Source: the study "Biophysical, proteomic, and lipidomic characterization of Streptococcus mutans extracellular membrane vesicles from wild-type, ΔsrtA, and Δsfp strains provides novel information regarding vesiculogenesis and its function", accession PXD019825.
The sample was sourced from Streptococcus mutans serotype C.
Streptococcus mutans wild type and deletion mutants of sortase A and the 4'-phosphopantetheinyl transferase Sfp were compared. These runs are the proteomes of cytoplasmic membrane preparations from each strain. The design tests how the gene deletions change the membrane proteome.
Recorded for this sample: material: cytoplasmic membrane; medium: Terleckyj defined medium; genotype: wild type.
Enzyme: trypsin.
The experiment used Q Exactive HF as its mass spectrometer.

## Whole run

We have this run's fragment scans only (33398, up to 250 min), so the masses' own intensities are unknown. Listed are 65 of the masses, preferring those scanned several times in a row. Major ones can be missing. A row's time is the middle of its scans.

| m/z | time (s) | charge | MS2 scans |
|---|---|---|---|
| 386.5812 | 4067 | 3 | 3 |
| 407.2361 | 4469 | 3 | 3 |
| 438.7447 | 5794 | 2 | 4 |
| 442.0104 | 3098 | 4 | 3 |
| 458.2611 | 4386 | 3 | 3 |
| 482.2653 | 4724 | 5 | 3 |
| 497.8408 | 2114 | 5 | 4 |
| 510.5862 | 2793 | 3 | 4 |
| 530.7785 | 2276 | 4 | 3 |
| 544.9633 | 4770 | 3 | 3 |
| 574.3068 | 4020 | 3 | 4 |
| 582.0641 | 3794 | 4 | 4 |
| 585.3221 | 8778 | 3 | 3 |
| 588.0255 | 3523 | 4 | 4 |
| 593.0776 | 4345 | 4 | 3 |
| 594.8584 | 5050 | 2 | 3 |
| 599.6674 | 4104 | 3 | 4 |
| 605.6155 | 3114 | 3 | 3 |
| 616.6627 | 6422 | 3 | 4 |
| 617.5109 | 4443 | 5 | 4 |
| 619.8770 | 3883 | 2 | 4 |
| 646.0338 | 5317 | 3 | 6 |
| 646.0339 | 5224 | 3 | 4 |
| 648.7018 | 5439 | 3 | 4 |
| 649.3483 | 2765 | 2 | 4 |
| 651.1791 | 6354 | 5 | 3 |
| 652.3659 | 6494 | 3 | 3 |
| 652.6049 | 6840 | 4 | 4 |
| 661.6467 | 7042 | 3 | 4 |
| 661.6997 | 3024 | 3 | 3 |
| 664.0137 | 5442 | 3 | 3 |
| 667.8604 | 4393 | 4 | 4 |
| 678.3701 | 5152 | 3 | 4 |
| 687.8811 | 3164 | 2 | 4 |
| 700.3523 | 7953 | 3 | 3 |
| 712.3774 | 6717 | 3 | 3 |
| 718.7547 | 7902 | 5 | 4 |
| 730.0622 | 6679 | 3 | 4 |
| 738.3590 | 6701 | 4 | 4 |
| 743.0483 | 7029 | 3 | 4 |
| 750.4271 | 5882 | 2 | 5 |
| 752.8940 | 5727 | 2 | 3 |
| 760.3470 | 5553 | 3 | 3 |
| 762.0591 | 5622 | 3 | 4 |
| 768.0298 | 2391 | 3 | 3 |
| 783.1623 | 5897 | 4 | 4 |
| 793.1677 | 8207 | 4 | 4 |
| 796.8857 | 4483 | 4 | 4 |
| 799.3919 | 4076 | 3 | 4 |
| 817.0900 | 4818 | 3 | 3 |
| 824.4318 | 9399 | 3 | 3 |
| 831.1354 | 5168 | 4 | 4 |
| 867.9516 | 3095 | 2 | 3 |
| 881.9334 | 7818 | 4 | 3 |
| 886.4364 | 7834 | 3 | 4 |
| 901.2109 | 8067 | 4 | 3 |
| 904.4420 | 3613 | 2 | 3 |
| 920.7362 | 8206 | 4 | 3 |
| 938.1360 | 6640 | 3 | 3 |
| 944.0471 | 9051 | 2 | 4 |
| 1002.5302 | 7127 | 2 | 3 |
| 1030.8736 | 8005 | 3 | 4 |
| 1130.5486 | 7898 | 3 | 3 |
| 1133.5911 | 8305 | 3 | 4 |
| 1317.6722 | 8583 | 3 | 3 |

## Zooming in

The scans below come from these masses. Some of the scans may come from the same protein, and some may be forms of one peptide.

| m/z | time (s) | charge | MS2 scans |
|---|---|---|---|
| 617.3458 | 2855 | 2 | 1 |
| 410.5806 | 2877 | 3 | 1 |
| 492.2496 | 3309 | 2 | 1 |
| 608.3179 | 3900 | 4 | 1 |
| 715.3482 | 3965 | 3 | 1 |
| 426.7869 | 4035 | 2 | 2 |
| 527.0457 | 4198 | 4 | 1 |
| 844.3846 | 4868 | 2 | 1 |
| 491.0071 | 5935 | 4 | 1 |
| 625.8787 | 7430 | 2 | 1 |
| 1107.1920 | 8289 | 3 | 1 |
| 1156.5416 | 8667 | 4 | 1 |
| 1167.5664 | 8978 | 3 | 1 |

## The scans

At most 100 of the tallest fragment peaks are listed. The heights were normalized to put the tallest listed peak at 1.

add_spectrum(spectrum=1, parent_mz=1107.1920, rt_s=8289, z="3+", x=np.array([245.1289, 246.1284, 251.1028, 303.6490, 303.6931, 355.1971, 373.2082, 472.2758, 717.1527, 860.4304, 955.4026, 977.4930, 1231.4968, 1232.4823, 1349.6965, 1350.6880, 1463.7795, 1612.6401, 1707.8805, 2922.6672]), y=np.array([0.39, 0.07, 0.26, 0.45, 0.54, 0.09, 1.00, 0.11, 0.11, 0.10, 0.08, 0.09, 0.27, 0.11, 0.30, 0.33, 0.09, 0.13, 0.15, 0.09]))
Best match: SYMPEKYNC[Carbamidomethyl]YFEPFIGGGALFFDLVPEK at M+1
Estimated confidence: weak
Source protein: Site-specific DNA-methyltransferase (adenine-specific) (dam, Q8DVI4), if the peptide is right
Ion assignments:
373.2082 → y3
472.2758 → y4
1349.6965 → y13
251.1028 → b2
1612.6401 → b12
355.1971 → y3-H2O
977.4930 → y8-NH3
245.1289 → int PF

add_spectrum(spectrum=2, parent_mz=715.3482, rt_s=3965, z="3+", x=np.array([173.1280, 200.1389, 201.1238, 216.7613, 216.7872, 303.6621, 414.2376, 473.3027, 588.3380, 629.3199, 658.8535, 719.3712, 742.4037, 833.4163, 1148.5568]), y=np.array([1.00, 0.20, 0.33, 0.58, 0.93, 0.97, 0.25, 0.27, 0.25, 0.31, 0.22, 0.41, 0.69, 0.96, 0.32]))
Best match: ISGAKDGLYENYNMDNIVK
Estimated confidence: strong
Source protein: ABC transporter permease (IGS65_003815, A0AAX1K4F8)
Ion assignments:
473.3027 → y4
588.3380 → y5
719.3712 → y6
833.4163 → y7
201.1238 → b2
629.3199 → b7
742.4037 → b8
1148.5568 → b11
173.1280 → a2
200.1389 → int AK

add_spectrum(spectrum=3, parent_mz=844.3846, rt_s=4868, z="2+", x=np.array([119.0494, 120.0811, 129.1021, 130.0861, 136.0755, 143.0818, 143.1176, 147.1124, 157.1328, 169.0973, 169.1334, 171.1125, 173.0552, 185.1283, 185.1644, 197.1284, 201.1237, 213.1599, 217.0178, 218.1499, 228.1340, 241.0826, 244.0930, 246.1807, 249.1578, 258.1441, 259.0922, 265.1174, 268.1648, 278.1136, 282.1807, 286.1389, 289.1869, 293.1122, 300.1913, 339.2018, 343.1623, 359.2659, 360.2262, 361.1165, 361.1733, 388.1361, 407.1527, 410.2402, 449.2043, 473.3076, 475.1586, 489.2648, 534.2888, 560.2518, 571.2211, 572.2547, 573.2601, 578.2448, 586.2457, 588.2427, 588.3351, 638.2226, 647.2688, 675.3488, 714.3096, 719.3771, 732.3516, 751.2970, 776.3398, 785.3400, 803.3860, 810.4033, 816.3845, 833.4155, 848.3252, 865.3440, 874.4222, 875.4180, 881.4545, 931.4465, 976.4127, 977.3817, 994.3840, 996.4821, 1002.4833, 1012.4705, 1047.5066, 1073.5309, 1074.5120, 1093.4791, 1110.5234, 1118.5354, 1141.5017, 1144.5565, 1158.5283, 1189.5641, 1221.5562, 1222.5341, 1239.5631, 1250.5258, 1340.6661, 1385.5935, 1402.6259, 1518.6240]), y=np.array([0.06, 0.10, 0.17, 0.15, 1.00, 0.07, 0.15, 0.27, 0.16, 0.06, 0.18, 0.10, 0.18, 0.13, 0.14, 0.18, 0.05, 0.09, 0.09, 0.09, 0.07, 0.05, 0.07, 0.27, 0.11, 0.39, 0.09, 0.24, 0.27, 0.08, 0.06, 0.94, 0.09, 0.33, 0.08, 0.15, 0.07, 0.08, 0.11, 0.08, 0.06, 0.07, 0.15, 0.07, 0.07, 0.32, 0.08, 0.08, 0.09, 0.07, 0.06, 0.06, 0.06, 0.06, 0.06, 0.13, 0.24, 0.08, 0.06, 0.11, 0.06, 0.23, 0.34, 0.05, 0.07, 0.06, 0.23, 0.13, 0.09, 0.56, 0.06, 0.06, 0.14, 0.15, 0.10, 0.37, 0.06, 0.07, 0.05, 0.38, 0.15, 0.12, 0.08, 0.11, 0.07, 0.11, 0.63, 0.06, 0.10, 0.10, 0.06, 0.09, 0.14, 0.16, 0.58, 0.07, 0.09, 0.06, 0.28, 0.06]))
Compared with scan 2, the neutral mass is about 456.27 Da lighter. Shared peaks include scan 2's y4, y5, y6 and y7. Moved by the same mass: that scan's b7 to 173.0552 (b2 here), b8 to 286.1389 (b3 here).
Best match: DGLYENYNMDNIVK
Estimated confidence: very strong
Source protein: ABC transporter permease (IGS65_003815, A0AAX1K4F8)
Ion assignments:
147.1124 → y1
246.1807 → y2
359.2659 → y3
473.3076 → y4
588.3351 → y5
719.3771 → y6
833.4155 → y7
996.4821 → y8
1110.5234 → y9
1239.5631 → y10
1402.6259 → y11
173.0552 → b2
286.1389 → b3
449.2043 → b4
578.2448 → b5
129.1021 → y1-H2O
130.0861 → y1-NH3
816.3845 → y7-NH3
1221.5562 → y10-H2O
1222.5341 → y10-NH3
1385.5935 → y11-NH3
258.1441 → a3
143.1176 → int GL-CO
171.1125 → int GL
185.1644 → int IV-CO
213.1599 → int IV
228.1340 → int NI
244.0930 → int EN
265.1174 → int YE-CO
278.1136 → int NY
293.1122 → int YE
343.1623 → int DNI
361.1165 → int NMD
407.1527 → int YEN
475.1586 → int NMDN
136.0755 → Imm-Y
Likely co-fragmented peptide: AIEEEFGVTAAAPVAAAGAAGGEEAAAK [z=3] - b2 185.1283, y2 218.1499, y3 289.1869, y4 360.2262, y5 489.2648, b5 572.2547, y8 732.3516, b7 776.3398, y9 803.3860, y10 874.4222, b8 875.4180, y11 931.4465, y12 1002.4833, b11 1118.5354, y14 1144.5565, b12 1189.5641

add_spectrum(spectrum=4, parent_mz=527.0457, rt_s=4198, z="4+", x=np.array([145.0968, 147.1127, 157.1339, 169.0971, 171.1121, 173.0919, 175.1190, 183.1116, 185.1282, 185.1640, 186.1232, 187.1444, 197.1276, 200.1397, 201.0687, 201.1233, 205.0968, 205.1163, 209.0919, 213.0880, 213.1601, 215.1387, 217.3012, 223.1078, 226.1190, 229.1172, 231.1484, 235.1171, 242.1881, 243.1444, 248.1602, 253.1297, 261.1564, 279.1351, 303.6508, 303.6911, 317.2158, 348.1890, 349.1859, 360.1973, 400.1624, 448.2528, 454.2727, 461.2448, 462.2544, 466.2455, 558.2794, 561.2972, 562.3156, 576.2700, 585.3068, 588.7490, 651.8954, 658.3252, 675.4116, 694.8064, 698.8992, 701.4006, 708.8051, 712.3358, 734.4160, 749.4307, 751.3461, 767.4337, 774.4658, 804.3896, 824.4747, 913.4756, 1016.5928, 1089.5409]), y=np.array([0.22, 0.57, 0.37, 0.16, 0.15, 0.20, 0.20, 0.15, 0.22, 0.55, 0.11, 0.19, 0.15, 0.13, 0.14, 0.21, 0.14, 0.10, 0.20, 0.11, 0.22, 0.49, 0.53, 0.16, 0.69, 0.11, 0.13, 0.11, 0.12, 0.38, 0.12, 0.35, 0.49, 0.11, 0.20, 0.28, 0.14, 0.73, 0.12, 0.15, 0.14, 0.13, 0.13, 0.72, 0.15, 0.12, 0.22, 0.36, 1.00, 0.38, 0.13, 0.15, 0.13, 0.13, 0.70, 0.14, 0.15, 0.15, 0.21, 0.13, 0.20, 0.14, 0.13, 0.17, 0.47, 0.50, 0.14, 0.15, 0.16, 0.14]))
Best match: KLFGDNETALNKVITLSNK
Estimated confidence: very strong
Source protein: ABC transporter permease (IGS65_003815, A0AAX1K4F8)
Ion assignments:
147.1127 → y1
261.1564 → y2
348.1890 → y3
562.3156 → y5
675.4116 → y6
774.4658 → y7
1016.5928 → y9
242.1881 → b2
561.2972 → b5
804.3896 → b7
1089.5409 → b10
243.1444 → y2-H2O
186.1232 → b3-H2O++
658.3252 → b6-NH3

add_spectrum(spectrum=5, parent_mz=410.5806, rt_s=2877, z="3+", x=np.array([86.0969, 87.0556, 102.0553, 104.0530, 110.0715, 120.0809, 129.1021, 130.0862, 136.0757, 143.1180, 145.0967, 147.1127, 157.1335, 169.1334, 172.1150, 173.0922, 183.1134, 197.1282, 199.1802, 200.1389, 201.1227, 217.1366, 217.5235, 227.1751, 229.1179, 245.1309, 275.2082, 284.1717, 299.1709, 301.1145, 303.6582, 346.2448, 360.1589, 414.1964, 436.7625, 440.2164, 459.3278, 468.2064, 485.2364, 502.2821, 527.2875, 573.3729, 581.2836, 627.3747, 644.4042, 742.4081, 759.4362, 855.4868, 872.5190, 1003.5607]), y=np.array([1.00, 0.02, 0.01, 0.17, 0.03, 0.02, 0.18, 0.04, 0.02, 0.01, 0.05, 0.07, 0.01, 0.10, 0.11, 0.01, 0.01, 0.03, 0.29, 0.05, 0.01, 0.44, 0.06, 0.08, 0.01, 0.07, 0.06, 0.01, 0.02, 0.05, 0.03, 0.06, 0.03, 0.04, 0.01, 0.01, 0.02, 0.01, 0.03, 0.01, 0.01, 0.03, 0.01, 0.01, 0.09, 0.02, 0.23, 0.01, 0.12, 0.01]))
Best match: IIMLDANLAKK
Estimated confidence: very strong
Source protein: ABC transporter permease (IGS65_003815, A0AAX1K4F8)
Ion assignments:
147.1127 → y1
275.2082 → y2
346.2448 → y3
459.3278 → y4
573.3729 → y5
644.4042 → y6
759.4362 → y7
872.5190 → y8
436.7625 → y8++
1003.5607 → y9
502.2821 → y9++
227.1751 → b2
129.1021 → y1-H2O
130.0862 → y1-NH3
742.4081 → y7-NH3
855.4868 → y8-NH3
199.1802 → a2
200.1389 → int AK
201.1227 → int LD-CO
217.1366 → int IM-CO
229.1179 → int LD
245.1309 → int IM
299.1709 → int ANL
301.1145 → int DAN
360.1589 → int MLD
414.1964 → int LDAN
86.0969 → Imm-L/I
87.0556 → Imm-N
104.0530 → Imm-M

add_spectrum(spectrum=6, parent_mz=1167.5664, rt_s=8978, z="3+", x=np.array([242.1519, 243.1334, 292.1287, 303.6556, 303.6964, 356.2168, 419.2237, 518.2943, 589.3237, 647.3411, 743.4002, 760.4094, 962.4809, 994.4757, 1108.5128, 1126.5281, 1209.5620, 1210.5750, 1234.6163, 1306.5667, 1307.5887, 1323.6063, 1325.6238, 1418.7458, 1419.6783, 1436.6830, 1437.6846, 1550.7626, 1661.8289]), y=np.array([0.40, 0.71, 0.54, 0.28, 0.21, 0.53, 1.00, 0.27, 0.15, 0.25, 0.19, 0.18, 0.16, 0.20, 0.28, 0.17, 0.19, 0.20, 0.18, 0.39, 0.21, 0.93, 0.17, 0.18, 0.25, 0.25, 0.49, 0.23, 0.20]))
Best match: ELIYQISDYLNENDIQILNTNFEEAVSNAK
Estimated confidence: strong
Source protein: Site-specific DNA-methyltransferase (adenine-specific) (dam, Q8DVI4)
Ion assignments:
419.2237 → y4
518.2943 → y5
589.3237 → y6
994.4757 → y9
1108.5128 → y10
1209.5620 → y11
1323.6063 → y12
1436.6830 → y13
243.1334 → b2
356.2168 → b3
647.3411 → b5
760.4094 → b6
962.4809 → b8
1306.5667 → y12-NH3
1419.6783 → y13-NH3
743.4002 → b6-NH3
292.1287 → int YQ
1210.5750 → y11 isotope

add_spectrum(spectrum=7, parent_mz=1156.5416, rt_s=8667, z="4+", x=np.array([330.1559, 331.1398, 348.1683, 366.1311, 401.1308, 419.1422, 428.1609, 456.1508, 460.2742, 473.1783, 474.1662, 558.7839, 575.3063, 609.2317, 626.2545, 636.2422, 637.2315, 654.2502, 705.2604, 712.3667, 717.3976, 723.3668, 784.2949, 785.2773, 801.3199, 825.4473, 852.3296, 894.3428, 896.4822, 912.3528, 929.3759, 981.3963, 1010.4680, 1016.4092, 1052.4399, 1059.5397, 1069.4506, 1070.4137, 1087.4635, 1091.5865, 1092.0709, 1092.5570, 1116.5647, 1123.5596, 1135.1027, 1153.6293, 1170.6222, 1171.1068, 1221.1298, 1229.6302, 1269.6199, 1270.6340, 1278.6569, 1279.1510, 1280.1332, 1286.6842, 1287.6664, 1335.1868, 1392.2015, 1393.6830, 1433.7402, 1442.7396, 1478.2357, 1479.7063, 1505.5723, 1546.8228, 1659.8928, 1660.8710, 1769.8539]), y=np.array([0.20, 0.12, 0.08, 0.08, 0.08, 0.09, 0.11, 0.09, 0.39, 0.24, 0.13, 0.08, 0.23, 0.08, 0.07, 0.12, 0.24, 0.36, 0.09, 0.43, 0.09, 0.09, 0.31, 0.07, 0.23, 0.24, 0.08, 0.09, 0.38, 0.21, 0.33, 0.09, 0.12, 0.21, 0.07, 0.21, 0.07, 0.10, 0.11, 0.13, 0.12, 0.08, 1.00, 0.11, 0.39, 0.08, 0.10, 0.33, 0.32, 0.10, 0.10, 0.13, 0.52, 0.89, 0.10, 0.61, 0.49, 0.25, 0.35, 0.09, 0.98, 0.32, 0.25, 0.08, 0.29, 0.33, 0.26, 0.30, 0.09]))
Best match: not identified

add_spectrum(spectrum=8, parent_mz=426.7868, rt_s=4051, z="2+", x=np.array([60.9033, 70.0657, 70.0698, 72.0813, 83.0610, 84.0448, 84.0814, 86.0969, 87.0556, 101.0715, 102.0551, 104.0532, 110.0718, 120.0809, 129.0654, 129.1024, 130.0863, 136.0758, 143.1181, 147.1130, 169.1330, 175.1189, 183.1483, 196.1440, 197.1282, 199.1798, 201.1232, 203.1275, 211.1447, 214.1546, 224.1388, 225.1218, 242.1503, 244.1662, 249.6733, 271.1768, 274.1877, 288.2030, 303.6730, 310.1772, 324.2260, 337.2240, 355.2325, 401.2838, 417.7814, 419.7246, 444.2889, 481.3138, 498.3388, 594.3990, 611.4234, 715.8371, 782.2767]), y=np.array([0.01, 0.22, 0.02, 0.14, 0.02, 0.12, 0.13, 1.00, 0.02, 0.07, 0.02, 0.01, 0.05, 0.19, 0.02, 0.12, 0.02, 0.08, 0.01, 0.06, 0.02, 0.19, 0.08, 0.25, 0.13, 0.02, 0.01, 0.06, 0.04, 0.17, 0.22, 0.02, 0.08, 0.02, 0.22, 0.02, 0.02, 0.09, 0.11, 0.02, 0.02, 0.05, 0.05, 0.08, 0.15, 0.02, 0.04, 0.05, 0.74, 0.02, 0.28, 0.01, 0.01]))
Best match: QLLPILR
Estimated confidence: very strong
Source protein: Site-specific DNA-methyltransferase (adenine-specific) (dam, Q8DVI4)
Ion assignments:
175.1189 → y1
288.2030 → y2
401.2838 → y3
498.3388 → y4
249.6733 → y4++
611.4234 → y5
242.1503 → b2
355.2325 → b3
271.1768 → y2-NH3
481.3138 → y4-NH3
594.3990 → y5-NH3
224.1388 → b2-H2O
225.1218 → b2-NH3
337.2240 → b3-H2O
101.0715 → a1
214.1546 → a2
417.7814 → precursor-H2O++
183.1483 → int LP-CO
211.1447 → int LP
324.2260 → int LLP
70.0657 → Imm-P
84.0448 → Imm-Q-NH3
86.0969 → Imm-L/I

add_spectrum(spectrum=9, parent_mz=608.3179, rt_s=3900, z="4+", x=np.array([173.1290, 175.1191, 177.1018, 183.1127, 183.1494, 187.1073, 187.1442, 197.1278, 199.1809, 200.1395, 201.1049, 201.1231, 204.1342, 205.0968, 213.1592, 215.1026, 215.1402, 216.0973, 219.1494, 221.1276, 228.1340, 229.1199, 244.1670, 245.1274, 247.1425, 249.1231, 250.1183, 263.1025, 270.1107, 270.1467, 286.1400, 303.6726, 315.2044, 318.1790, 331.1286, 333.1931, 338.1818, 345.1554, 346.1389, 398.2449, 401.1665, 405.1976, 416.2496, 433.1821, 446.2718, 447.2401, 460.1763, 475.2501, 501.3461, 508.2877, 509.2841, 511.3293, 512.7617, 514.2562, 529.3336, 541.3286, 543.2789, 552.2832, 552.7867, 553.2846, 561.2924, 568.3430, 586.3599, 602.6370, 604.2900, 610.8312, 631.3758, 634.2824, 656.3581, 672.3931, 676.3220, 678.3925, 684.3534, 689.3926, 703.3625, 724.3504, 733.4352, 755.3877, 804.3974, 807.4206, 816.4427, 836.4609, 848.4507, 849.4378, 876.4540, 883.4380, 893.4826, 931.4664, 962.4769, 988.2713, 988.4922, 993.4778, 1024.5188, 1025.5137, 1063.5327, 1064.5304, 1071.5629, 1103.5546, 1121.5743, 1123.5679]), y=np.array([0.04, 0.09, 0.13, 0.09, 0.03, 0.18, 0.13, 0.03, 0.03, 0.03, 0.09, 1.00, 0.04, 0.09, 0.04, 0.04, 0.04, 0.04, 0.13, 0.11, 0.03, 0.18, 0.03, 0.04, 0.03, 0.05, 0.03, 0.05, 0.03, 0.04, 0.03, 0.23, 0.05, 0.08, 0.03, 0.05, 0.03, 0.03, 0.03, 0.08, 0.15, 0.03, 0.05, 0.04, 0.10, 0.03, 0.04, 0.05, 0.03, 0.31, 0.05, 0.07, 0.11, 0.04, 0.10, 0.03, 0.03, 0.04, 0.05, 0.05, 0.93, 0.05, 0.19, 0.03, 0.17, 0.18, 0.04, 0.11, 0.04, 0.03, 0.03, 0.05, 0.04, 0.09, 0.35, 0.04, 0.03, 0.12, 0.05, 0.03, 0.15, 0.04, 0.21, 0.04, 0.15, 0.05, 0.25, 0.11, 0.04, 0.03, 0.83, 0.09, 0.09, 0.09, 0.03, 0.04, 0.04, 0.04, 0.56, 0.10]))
Best match: not identified

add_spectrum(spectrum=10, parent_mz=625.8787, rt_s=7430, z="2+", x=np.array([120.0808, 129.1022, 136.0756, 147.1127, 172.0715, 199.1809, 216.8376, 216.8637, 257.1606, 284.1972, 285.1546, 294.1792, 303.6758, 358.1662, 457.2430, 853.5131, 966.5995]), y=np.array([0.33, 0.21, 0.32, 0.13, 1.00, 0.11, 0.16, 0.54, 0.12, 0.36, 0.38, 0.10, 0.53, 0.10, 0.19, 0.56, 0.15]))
Best match: GNIIGLILYFK
Estimated confidence: very strong
Source protein: DUF3899 domain-containing protein (IGS65_005850, A0AAX1K074)
Ion assignments:
147.1127 → y1
294.1792 → y2
457.2430 → y3
853.5131 → y7
966.5995 → y8
172.0715 → b2
285.1546 → b3
129.1022 → y1-H2O
257.1606 → a3
284.1972 → int IIG
120.0808 → Imm-F
136.0756 → Imm-Y

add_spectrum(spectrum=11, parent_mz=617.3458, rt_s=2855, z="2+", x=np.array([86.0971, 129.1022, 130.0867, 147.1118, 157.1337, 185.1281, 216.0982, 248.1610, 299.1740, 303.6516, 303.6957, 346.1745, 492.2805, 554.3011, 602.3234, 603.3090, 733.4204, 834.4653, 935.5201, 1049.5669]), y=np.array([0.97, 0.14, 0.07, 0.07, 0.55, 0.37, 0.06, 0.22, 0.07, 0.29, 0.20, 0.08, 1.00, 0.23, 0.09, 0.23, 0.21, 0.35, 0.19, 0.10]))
Best match: LANTTLQPFTK
Estimated confidence: very strong
Source protein: Site-specific DNA-methyltransferase (adenine-specific) (dam, Q8DVI4)
Ion assignments:
147.1118 → y1
248.1610 → y2
492.2805 → y4
733.4204 → y6
834.4653 → y7
935.5201 → y8
1049.5669 → y9
185.1281 → b2
299.1740 → b3
129.1022 → y1-H2O
130.0867 → y1-NH3
602.3234 → y5-H2O
603.3090 → y5-NH3
157.1337 → a2
216.0982 → int NT
346.1745 → int PFT
86.0971 → Imm-L/I

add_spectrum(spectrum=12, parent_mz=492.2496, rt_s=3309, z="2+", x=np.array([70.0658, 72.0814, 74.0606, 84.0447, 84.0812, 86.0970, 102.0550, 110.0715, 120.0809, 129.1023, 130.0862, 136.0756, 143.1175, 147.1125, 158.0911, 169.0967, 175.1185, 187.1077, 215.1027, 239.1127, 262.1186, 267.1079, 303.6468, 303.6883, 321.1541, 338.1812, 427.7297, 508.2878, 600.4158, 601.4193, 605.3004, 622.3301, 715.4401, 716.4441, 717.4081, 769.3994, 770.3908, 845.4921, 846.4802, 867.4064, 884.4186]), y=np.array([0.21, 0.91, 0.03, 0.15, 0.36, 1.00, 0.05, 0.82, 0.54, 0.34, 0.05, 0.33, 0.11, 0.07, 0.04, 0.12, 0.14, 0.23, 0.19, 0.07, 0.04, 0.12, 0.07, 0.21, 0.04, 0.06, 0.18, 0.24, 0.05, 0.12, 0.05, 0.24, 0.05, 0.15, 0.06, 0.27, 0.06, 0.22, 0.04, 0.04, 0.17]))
Best match: VDFNGLYR
Estimated confidence: very strong
Source protein: Site-specific DNA-methyltransferase (adenine-specific) (dam, Q8DVI4)
Ion assignments:
175.1185 → y1
338.1812 → y2
508.2878 → y4
622.3301 → y5
769.3994 → y6
884.4186 → y7
215.1027 → b2
158.0911 → y1-NH3
321.1541 → y2-NH3
605.3004 → y5-NH3
867.4064 → y7-NH3
187.1077 → a2
262.1186 → int FN
72.0814 → Imm-V
86.0970 → Imm-L/I
120.0809 → Imm-F
136.0756 → Imm-Y

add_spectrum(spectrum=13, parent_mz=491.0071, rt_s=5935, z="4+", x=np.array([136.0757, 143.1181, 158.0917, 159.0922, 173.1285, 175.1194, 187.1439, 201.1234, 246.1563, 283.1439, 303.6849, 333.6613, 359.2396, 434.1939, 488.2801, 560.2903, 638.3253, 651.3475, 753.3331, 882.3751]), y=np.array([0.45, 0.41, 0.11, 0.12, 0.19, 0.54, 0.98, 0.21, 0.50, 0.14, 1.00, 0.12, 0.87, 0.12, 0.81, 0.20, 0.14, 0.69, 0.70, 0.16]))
Best match: unknown

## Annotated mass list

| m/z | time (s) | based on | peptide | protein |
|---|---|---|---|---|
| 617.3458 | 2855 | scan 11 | LANTTLQPFTK | dam |
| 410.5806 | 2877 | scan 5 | IIMLDANLAKK | ABC transporter permease (A0AAX1K4F8) |
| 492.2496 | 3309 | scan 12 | VDFNGLYR | dam |
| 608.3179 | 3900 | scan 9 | unknown | - |
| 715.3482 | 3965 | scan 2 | ISGAKDGLYENYNMDNIVK | ABC transporter permease (A0AAX1K4F8) |
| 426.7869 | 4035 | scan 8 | QLLPILR | dam |
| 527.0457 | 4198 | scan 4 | KLFGDNETALNKVITLSNK | ABC transporter permease (A0AAX1K4F8) |
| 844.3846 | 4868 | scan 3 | DGLYENYNMDNIVK | ABC transporter permease (A0AAX1K4F8) |
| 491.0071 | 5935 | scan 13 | unknown | - |
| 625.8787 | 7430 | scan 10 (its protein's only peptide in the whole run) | GNIIGLILYFK | DUF3899 domain-containing protein (A0AAX1K074) (rests on one peptide) |
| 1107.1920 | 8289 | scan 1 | SYMPEKYNC[Carbamidomethyl]YFEPFIGGGALFFDLVPEK at M+1 (uncertain) | dam, if the peptide is right |
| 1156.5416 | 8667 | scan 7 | unknown | - |
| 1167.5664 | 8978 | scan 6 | ELIYQISDYLNENDIQILNTNFEEAVSNAK | dam |

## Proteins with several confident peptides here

- Scans 2, 3, 4 and 5: 4 peptides of ABC transporter permease (IGS65_003815, A0AAX1K4F8). These scans cover residues 161-189 and 258-276 of its 414 residues.
- Scans 6, 8, 11 and 12: 4 peptides of Site-specific DNA-methyltransferase (adenine-specific) (dam, Q8DVI4). These scans cover residues 7-17, 24-30, 128-135 and 158-187 of its 285 residues. Scan 1 may belong here too.